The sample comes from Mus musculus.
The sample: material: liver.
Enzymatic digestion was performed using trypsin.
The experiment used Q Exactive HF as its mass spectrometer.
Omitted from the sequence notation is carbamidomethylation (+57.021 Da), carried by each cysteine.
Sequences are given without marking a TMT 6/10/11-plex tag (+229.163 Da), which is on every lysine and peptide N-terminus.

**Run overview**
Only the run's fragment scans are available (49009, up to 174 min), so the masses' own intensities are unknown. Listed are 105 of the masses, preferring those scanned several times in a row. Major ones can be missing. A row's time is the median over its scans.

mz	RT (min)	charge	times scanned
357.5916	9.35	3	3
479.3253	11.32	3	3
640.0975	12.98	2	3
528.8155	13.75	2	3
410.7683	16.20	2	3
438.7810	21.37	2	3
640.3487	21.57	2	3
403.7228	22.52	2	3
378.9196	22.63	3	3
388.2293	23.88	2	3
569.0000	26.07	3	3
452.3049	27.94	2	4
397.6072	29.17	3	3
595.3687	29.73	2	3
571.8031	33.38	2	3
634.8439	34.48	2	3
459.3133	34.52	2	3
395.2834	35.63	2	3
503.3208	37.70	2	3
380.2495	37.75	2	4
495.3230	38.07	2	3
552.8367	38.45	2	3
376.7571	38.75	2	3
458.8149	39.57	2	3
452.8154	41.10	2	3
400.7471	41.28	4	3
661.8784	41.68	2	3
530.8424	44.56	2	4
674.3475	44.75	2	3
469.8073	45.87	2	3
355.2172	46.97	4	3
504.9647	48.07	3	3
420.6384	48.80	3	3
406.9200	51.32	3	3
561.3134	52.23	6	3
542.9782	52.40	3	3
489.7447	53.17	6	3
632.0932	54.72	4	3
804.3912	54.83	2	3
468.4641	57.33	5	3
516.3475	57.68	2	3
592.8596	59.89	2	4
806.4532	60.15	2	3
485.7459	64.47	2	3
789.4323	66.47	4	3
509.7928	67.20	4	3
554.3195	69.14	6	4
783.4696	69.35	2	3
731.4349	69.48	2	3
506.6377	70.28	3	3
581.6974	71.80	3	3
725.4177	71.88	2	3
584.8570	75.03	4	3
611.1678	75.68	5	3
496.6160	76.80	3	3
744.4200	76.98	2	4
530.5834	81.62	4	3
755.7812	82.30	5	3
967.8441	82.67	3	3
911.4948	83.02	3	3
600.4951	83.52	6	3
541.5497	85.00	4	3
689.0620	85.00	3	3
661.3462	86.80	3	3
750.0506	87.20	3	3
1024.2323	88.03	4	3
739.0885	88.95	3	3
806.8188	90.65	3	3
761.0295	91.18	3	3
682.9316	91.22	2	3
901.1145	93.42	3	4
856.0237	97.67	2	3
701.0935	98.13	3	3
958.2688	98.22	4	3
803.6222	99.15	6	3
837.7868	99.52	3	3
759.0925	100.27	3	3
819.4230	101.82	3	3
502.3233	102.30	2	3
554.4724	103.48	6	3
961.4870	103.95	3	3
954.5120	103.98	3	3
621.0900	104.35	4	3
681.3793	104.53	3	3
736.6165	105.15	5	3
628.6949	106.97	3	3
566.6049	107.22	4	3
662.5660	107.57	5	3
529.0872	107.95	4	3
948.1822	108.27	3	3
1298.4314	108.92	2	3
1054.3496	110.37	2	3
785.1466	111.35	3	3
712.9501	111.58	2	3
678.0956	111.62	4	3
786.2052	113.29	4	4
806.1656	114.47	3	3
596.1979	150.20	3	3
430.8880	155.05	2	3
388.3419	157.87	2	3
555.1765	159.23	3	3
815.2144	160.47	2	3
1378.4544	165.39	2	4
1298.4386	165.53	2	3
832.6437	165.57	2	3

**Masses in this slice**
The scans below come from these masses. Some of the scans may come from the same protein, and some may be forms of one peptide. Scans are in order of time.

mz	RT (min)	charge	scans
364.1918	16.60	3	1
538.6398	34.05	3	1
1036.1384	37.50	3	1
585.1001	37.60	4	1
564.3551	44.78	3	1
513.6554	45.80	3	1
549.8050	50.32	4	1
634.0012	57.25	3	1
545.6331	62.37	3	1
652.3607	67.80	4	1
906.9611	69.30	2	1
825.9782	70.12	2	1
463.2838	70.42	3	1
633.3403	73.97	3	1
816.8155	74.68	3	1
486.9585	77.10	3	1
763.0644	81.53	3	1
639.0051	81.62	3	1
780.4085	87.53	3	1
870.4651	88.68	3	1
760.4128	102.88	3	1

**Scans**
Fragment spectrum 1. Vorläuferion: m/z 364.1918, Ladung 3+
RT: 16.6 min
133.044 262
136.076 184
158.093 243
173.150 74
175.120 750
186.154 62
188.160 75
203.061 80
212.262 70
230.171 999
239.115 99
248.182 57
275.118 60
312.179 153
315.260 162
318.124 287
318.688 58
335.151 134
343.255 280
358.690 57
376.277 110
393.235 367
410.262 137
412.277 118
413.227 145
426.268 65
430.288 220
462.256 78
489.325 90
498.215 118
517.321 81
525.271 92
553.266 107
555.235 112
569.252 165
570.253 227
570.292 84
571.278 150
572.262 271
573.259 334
Fragment ions: intact tag 230.171, y(1)+ 175.120, y(4)+ 573.259, b(1)+ 343.255, imm C(cam) 133.044, y(1)-NH3+ 158.093, b(2)+ 430.288, a(1)+ 315.260, y(2)+ 312.179, y(3)+ 413.227, b(2)-H2O+ 412.277, a(3)+ 489.325, b(3)+ 517.321
Candidates:
1. ISSCTHR isolated at M+1 | 0.90

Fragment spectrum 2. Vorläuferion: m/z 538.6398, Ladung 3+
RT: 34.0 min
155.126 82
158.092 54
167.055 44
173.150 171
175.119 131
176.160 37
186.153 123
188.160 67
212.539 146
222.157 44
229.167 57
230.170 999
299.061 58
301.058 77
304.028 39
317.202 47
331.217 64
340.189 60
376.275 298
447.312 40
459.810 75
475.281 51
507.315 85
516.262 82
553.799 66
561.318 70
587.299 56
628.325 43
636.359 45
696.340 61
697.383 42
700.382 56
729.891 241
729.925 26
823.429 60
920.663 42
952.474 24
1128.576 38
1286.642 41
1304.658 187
Fragment ions: intact tag 230.170, y(1)+ 376.275, y(2)+ 507.315, b(5)++ 553.799, b(1)+ 331.217, y(3)+ 636.359
Candidates:
1. TKCEEMK isolated at M+1 | 0.70

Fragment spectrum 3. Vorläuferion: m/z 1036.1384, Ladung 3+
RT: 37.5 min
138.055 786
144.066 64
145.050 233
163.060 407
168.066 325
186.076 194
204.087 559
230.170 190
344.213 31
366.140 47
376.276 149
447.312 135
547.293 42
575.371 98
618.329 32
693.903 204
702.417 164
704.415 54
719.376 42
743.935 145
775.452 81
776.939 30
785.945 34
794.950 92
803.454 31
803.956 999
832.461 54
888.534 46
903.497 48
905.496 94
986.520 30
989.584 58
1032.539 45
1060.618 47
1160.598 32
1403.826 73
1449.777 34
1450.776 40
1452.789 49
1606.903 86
Fragment ions: Y1++ 803.956, HexNAc fragment 138.055, HexNAc 204.087, HexNAc-2H2O 168.066, HexNAc-H2O 186.076, intact tag 230.170, Y0++ 702.417, y(1)+ 376.276, y(2)+ 447.312, y(3)+ 575.371, Y2++ 905.496, Y1+ 1606.903, y(5)+ 775.452, Y0+ 1403.826, HexNAc fragment 144.066, y(7)+ 989.584, y(4)+ 704.415, y(8)+ 1060.618, HexHexNAc 366.140, y(6)+ 888.534, b(1)+ 344.213, Y3++ 986.520
Candidates:
1. N[Glycan:HexNAc2Hex8]ATLAEQAK | 0.90

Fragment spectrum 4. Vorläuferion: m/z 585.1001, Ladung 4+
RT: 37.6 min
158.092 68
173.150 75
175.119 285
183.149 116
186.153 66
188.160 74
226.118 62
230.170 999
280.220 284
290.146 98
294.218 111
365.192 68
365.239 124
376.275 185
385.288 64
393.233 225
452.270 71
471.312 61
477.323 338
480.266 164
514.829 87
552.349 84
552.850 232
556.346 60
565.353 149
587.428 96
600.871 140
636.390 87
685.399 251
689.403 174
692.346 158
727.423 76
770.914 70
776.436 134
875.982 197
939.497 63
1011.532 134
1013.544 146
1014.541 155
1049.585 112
Fragment ions: intact tag 230.170, y(1)+ 175.119, y(6)+ 685.399, y(17)++ 875.982, b(7)++ 565.353, b(8)++ 600.871, y(9)-NH3+ 1049.585, b(1)++ 294.218, b(1)+ 587.428, b(6)++ 514.829, b(9)++ 636.390, y(15)++ 770.914, y(1)-NH3+ 158.092, b(5)++ 471.312, b(7)-H2O++ 556.346
Candidates:
1. KPLGSSTAAPQRPIATQR | 0.99

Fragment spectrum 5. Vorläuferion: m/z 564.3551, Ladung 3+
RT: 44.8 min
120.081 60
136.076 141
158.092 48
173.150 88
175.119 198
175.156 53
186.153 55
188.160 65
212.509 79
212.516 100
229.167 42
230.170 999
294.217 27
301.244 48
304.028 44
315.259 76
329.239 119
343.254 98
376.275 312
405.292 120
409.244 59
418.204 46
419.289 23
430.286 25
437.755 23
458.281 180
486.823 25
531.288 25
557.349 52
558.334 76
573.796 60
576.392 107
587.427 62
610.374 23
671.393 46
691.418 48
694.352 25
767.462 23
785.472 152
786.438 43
Fragment ions: intact tag 230.170, y(1)+ 376.275, imm Y 136.076, y(3)+ 576.392, b(5)++ 558.334, b(1)+ 587.427, y(4)+ 691.418, b(1)++ 294.217, b(3)++ 419.289
Candidates:
1. KIHYDSIK | 0.98

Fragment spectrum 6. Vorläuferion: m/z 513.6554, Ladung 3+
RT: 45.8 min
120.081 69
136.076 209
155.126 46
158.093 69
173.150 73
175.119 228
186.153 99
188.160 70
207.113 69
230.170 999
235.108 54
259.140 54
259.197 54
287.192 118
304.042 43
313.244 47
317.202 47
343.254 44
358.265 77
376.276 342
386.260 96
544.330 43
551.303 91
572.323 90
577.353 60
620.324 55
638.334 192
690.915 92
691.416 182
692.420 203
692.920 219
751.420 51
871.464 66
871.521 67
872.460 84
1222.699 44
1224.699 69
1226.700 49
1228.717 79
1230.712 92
Fragment ions: intact tag 230.170, y(1)+ 376.276, b(1)+ 287.192, b(2)+ 386.260, b(4)+ 572.323, a(2)+ 358.265, imm F 120.081, y(6)++ 577.353, a(1)+ 259.197, a(4)+ 544.330
Candidates:
1. GVGESFKK | 0.99

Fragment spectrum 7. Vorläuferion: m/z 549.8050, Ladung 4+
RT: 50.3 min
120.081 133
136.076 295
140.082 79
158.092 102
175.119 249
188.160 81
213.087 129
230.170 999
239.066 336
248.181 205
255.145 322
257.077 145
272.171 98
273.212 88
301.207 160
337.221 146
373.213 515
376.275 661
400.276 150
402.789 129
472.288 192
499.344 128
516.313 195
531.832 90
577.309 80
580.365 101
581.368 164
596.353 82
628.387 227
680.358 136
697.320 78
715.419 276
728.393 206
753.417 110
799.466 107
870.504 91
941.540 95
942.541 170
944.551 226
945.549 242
Fragment ions: intact tag 230.170, y(1)+ 376.275, b(4)++ 373.213, b(4)-NH3+ 728.393, b(2)-NH3+ 516.313, imm F 120.081, y(3)++ 402.789, y(5)++ 531.832, y(6)++ 596.353
Candidates:
1. FRPDMEEEEAKK | 0.90

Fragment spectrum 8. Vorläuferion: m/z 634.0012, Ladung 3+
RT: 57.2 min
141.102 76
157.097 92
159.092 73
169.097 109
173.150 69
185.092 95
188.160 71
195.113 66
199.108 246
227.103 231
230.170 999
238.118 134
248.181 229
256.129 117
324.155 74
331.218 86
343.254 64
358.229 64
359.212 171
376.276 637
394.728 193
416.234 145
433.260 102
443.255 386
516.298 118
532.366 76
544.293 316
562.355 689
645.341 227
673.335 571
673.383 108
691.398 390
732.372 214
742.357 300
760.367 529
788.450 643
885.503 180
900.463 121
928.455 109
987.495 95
Fragment ions: intact tag 230.170, y(2)+ 562.355, y(4)+ 788.450, y(1)+ 376.276, b(4)+ 673.335, b(5)+ 760.367, y(3)+ 691.398, y(5)++ 443.255, b(3)+ 544.293, b(5)-H2O+ 742.357, PE-CO internal 199.108, PE internal 227.103, a(4)+ 645.341, a(5)+ 732.372, y(4)++ 394.728, y(5)+ 885.503, b(1)+ 359.212, b(2)+ 416.234, SPA-H2O internal 238.118, a(7)+ 900.463, a(3)+ 516.298, SPA internal 256.129, b(7)+ 928.455, PA internal 169.097, y(3)-H2O+ 673.383, SP internal 185.092, SP-CO internal 157.097, a(1)+ 331.218, PA-CO internal 141.102, PPE internal 324.155, imm W 159.092, PP internal 195.113
Candidates:
1. EGQESPASPPEWK | 0.99

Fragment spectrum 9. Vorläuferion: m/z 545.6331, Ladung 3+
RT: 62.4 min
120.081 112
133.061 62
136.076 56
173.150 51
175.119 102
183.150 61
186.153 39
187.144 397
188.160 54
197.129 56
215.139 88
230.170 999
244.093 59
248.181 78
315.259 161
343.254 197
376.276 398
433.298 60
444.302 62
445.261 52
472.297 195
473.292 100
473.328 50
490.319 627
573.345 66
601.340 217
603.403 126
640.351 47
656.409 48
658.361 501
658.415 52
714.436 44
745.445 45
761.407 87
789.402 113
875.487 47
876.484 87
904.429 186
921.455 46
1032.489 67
Fragment ions: intact tag 230.170, y(2)+ 490.319, b(4)+ 658.361, y(1)+ 376.276, b(3)+ 601.340, b(1)+ 343.254, b(2)+ 472.297, b(6)+ 904.429, a(1)+ 315.259, y(3)+ 603.403, b(5)+ 789.402, y(2)-NH3+ 473.292, a(5)+ 761.407, b(7)+ 1032.489, a(3)+ 573.345, a(2)+ 444.302, DQ internal 244.093, b(4)-H2O+ 640.351, y(4)-NH3+ 714.436
Candidates:
1. IEEGMDQINK | 0.99

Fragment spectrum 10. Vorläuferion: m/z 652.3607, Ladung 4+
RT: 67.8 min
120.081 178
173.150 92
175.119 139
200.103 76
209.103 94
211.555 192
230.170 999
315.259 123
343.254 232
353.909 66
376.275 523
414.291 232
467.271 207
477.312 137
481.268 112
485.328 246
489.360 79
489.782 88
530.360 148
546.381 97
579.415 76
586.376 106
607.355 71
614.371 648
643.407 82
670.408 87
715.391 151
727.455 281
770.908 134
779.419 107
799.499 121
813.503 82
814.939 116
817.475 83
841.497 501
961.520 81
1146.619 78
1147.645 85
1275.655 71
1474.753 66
Fragment ions: intact tag 230.170, b(4)+ 614.371, y(1)+ 376.275, b(6)+ 841.497, b(5)+ 727.455, b(3)+ 485.328, b(1)+ 343.254, b(2)+ 414.291, y(8)++ 715.391, y(4)++ 477.312, y(9)-NH3++ 770.908, a(1)+ 315.259, y(10)++ 814.939, b(7)-NH3++ 481.268, y(9)++ 779.419, a(4)+ 586.376, HA internal 209.103, b(7)++ 489.782, a(6)+ 813.503, AQ internal 200.103, y(6)++ 607.355
Candidates:
1. LAAELNHAQESMEGYKK | 0.99

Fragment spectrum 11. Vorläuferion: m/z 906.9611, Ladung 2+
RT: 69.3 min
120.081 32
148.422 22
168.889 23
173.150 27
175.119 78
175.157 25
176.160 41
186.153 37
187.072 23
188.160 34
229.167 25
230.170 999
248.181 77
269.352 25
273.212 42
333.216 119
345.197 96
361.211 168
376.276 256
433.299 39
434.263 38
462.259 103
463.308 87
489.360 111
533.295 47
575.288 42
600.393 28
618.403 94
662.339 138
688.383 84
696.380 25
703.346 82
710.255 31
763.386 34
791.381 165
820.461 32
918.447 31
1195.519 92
Fragment ions: intact tag 230.170, y(1)+ 376.276, b(1)+ 361.211, b(5)+ 791.381, b(4)+ 662.339, a(1)+ 333.216, y(2)+ 489.360, b(2)+ 462.259, y(3)+ 618.403, b(9)+ 1195.519, b(3)+ 533.295, a(2)+ 434.263, a(5)+ 763.386, y(5)+ 820.461, y(3)-H2O+ 600.393
Candidates:
1. MTAEEMASDELK | 0.99

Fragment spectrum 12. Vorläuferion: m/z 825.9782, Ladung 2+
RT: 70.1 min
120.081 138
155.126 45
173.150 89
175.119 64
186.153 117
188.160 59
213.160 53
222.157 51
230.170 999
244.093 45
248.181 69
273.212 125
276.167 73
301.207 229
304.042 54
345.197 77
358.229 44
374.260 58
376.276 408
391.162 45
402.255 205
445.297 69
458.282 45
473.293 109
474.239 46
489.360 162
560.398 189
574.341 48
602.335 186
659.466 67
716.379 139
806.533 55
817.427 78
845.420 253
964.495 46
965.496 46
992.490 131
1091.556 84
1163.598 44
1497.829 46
Fragment ions: intact tag 230.170, y(1)+ 376.276, b(6)+ 845.420, b(1)+ 301.207, b(2)+ 402.255, y(3)+ 560.398, b(4)+ 602.335, y(2)+ 489.360, b(5)+ 716.379, imm F 120.081, b(7)+ 992.490, a(1)+ 273.212, b(3)+ 473.293, b(8)+ 1091.556, a(6)+ 817.427, a(3)+ 445.297, y(4)+ 659.466, a(2)+ 374.260, y(5)+ 806.533, a(4)+ 574.341, a(7)+ isotope 965.496, a(7)+ 964.495, NEF internal 391.162, EN internal 244.093
Candidates:
1. ATAENEFVALK | 0.60
2. TAAENEFVALK | 0.35
More than one peptide fits the precursor and some of the fragments.

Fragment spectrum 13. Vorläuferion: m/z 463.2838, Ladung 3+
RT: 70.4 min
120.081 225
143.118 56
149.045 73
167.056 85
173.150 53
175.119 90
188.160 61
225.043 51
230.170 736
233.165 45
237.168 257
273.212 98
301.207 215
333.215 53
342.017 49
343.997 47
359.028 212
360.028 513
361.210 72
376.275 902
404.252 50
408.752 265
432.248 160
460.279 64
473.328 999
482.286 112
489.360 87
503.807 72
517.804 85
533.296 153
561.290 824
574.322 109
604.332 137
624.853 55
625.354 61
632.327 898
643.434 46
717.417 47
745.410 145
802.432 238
Fragment ions: y(2)+ 473.328, y(1)+ 376.275, b(4)+ 632.327, b(3)+ 561.290, intact tag 230.170, y(2)++ 237.168, b(6)+ 802.432, b(1)+ 301.207, b(2)+ 432.248, a(3)+ 533.296, b(5)+ 745.410, a(4)+ 604.332, a(1)+ 273.212, a(2)+ 404.252, a(5)+ 717.417, y(4)+ 643.434
Candidates:
1. AMEAIGLPK | 0.99

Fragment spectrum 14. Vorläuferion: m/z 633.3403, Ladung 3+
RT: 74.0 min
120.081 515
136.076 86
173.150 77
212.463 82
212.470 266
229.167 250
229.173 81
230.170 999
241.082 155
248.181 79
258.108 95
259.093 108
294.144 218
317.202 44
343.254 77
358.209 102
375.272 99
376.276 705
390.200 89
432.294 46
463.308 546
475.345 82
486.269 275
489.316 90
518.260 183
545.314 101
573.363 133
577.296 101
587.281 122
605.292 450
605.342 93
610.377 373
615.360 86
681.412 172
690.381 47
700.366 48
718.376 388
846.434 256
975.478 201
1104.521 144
Fragment ions: intact tag 230.170, y(1)+ 376.276, y(2)+ 463.308, imm F 120.081, b(3)+ 605.292, b(4)+ 718.376, y(3)+ 610.377, b(5)+ 846.434, b(6)+ 975.478, b(2)+ 518.260, y(4)+ 681.412, EE-H2O internal 241.082, b(7)+ 1104.521, b(3)-H2O+ 587.281, EE internal 259.093, a(3)+ 577.296, QE internal 258.108, b(1)+ 390.200, b(4)-H2O+ 700.366, a(4)+ 690.381
Candidates:
1. CQSLQEELAFSK | 0.99

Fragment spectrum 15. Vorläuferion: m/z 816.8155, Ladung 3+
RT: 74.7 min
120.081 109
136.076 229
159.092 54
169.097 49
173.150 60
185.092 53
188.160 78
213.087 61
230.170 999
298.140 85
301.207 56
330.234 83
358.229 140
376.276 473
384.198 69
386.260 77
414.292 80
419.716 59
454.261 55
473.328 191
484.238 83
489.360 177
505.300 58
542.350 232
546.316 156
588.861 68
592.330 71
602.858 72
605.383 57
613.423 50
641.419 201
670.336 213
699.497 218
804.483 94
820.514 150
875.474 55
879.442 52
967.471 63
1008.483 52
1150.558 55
Fragment ions: intact tag 230.170, y(1)+ 376.276, y(4)+ 699.497, y(2)+ 489.360, b(1)+ 358.229, imm F 120.081, a(1)+ 330.234, b(3)+ 592.330, b(2)+ 505.300, b(9)+ 1150.558, b(12)++ 875.474, b(6)+ 879.442, b(7)+ 1008.483, AALK internal 613.423
Candidates:
1. QFSSAEEAALKEPIIK | 0.99

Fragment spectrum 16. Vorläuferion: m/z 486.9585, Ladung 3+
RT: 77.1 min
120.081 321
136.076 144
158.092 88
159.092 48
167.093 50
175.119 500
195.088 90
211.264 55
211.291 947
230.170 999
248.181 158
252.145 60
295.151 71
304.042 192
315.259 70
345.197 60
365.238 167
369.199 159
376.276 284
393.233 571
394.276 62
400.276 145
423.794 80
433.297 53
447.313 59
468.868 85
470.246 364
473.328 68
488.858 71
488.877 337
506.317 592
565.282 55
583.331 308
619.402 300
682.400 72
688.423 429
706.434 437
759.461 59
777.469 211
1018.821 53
Fragment ions: intact tag 230.170, b(2)+ 506.317, b(1)+ 393.233, y(1)+ 175.119, b(4)+ 706.434, b(4)-H2O+ 688.423, y(4)+ 470.246, y(5)+ 583.331, b(3)+ 619.402, b(5)+ 777.469, a(1)+ 365.238, y(3)+ 369.199, imm Y 136.076, GH internal 195.088, y(1)-NH3+ 158.092, y(6)+ 682.400, y(2)-NH3+ 295.151, b(5)-H2O+ 759.461, GH-CO internal 167.093
Candidates:
1. YLLSAVLTGHR | 0.99

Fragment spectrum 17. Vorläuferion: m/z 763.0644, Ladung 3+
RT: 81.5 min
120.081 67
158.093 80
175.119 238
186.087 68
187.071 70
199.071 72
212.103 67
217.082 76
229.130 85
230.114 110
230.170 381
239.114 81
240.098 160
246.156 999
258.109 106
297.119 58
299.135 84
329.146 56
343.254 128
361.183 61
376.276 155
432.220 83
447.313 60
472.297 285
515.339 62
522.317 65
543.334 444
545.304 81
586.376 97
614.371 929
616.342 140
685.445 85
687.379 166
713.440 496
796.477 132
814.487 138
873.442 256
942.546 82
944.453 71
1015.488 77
Fragment ions: y(2)+ 246.156, b(4)+ 614.371, b(5)+ 713.440, b(3)+ 543.334, intact tag 230.170, b(2)+ 472.297, y(9)+ 873.442, y(1)+ 175.119, y(7)+ 687.379, EQ-H2O internal 240.098, y(6)+ 616.342, b(6)+ 814.487, b(6)-H2O+ 796.477, b(1)+ 343.254, TQ internal 230.114, EQ internal 258.109, a(4)+ 586.376, a(5)+ 685.445, y(2)-NH3+ 229.130, y(4)+ 432.220, b(7)+ 942.546, y(5)+ 545.304, y(1)-NH3+ 158.093, SE internal 217.082, SE-H2O internal 199.071, GE internal 187.071, QG internal 186.087, TQ-H2O internal 212.103, a(3)+ 515.339, y(3)+ 361.183, GEAA internal 329.146
Candidates:
1. LEAAVTQSEQQGEAALADAR | 0.99

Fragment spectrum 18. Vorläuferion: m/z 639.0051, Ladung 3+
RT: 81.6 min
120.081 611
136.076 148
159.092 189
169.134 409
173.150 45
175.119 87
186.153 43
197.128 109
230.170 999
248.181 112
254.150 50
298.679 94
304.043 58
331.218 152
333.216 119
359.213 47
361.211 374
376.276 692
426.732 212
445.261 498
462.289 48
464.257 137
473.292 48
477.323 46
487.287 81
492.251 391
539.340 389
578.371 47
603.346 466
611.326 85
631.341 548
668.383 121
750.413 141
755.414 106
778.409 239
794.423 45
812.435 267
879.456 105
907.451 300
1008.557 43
Fragment ions: intact tag 230.170, y(1)+ 376.276, imm F 120.081, b(3)+ 631.341, b(2)+ 445.261, a(3)+ 603.346, PV-CO internal 169.134, y(2)+ 539.340, b(5)+ 907.451, y(5)+ 812.435, b(4)+ 778.409, imm W 159.092, b(1)+ 331.218, imm Y 136.076, a(4)+ 750.413, y(3)+ 668.383, PV internal 197.128, y(4)+ 755.414, a(5)+ 879.456, PVG internal 254.150, y(5)-H2O+ 794.423, y(7)+ 1008.557
Candidates:
1. TNWFEPVGSEYK | 0.99

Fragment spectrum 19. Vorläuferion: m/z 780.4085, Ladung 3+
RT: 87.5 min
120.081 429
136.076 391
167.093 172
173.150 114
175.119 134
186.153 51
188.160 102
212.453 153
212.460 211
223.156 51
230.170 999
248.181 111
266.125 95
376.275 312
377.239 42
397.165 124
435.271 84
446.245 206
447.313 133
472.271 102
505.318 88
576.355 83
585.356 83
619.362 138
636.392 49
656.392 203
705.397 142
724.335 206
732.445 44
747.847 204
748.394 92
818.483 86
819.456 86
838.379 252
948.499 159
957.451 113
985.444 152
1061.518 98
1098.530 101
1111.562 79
Fragment ions: intact tag 230.170, imm Y 136.076, y(1)+ 376.275, b(4)+ 656.392, b(6)+ 948.499, y(4)+ 705.397, y(2)+ 447.313, b(2)+ 472.271, b(5)+ 819.456, y(5)+ 818.483, b(3)+ 585.356, y(3)+ 576.355, b(7)+ 1111.562
Candidates:
1. QNIAYEYLCHLEEAK | 0.99

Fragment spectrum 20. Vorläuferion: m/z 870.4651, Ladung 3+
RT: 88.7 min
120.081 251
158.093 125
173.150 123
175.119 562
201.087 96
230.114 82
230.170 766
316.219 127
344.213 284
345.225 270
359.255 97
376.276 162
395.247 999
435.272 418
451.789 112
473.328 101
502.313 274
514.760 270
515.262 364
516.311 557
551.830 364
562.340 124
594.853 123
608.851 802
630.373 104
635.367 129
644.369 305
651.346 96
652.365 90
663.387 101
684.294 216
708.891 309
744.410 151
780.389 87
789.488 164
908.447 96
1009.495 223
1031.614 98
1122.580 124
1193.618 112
Fragment ions: b(3)++ 395.247, b(7)++ 608.851, intact tag 230.170, y(1)+ 175.119, b(5)++ 516.311, y(3)+ 435.272, b(6)++ 551.830, b(9)++ 708.891, b(8)++ 644.369, imm F 120.081, y(8)+ 1009.495, b(3)+ 789.488, b(10)++ 744.410, b(8)-H2O++ 635.367, y(1)-NH3+ 158.093, y(9)+ 1122.580, b(4)++ 451.789, y(10)+ 1193.618, b(5)+ 1031.614, y(7)+ 908.447, EA internal 201.087, y(5)+ 651.346, y(6)+ 780.389, TQ internal 230.114
Candidates:
1. KSDLEANAEALTQETDFLR | 0.99

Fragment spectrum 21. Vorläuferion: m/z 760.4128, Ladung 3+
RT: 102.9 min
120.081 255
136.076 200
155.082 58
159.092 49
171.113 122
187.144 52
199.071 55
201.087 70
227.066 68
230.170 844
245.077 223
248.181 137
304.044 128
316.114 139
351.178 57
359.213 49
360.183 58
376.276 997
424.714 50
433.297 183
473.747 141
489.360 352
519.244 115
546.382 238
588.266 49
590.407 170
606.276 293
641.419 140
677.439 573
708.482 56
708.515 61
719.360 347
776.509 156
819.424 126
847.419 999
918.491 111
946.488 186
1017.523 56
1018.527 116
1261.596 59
Fragment ions: b(5)+ 847.419, y(1)+ 376.276, intact tag 230.170, y(4)+ 677.439, y(2)+ 489.360, b(4)+ 719.360, b(3)+ 606.276, ED internal 245.077, b(6)+ 946.488, y(3)+ 590.407, y(5)+ 776.509, AED internal 316.114, a(5)+ 819.424, VA internal 171.113, b(2)+ 519.244, a(6)+ 918.491, AE internal 201.087, ED-H2O internal 227.066, b(9)+ 1261.596, b(7)+ 1017.523, b(1)+ 359.213, b(3)-H2O+ 588.266
Candidates:
1. ECSLQVAEDELVSTLK | 0.99

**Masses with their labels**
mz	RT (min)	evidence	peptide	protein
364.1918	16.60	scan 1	ISSCTHR isolated at M+1	Errfi1
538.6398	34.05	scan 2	TKCEEMK isolated at M+1 (uncertain)	a variant or close relative of Krt81, a contaminant, if the peptide is right
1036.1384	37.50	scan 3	N[Glycan:HexNAc2Hex8]ATLAEQAK	Hyou1
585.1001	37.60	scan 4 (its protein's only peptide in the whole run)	KPLGSSTAAPQRPIATQR	Mapre1 (rests on one peptide)
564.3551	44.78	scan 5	KIHYDSIK	Dmgdh
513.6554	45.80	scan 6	GVGESFKK	Hyou1
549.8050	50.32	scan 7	FRPDMEEEEAKK	Psmb7
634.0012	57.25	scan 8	EGQESPASPPEWK	Dmgdh
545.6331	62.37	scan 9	IEEGMDQINK	Snap23 (or a close relative)
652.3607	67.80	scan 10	LAAELNHAQESMEGYKK	Krt81 (or a close relative), a contaminant
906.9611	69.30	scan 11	MTAEEMASDELK	Tcea1
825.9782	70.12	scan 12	ATAENEFVALK (uncertain)	Krt81 (or a close relative), a contaminant, if the peptide is right
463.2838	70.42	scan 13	AMEAIGLPK	Iqgap2
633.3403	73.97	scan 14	CQSLQEELAFSK	Lmnb2
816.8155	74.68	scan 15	QFSSAEEAALKEPIIK	Mccc2
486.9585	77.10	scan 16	YLLSAVLTGHR	Emilin1
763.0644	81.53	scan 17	LEAAVTQSEQQGEAALADAR	Krt81 (or a close relative), a contaminant
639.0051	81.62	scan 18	TNWFEPVGSEYK	Dmgdh
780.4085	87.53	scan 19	QNIAYEYLCHLEEAK	Iqgap2
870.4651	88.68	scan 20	KSDLEANAEALTQETDFLR	Krt81 (or a close relative), a contaminant
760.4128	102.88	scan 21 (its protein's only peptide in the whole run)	ECSLQVAEDELVSTLK	Ubl4a (rests on one peptide)

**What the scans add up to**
- Scans 3 and 6: 2 peptides of Hypoxia up-regulated protein 1 (Hyou1, Q9JKR6). These scans cover residues 523-530 and 869-877 of its 999 residues.
- Scans 5, 8 and 18: 3 peptides of Dimethylglycine dehydrogenase, mitochondrial (Dmgdh, Q9DBT9). These scans cover residues 28-40, 100-107 and 505-516 of its 869 residues.
- Scans 10, 17 and 20: 3 peptides of Keratin, type II cuticular Hb1 (Krt81, Q9ERE2), a common contaminant. These scans cover residues 176-192, 222-240 and 346-365 of its 481 residues. Each could also come from a close relative. Scans 2 and 12 may belong here too.
- Scans 13 and 19: 2 peptides of Ras GTPase-activating-like protein IQGAP2 (Iqgap2, Q3UQ44). These scans cover residues 34-48 and 119-127 of its 1575 residues.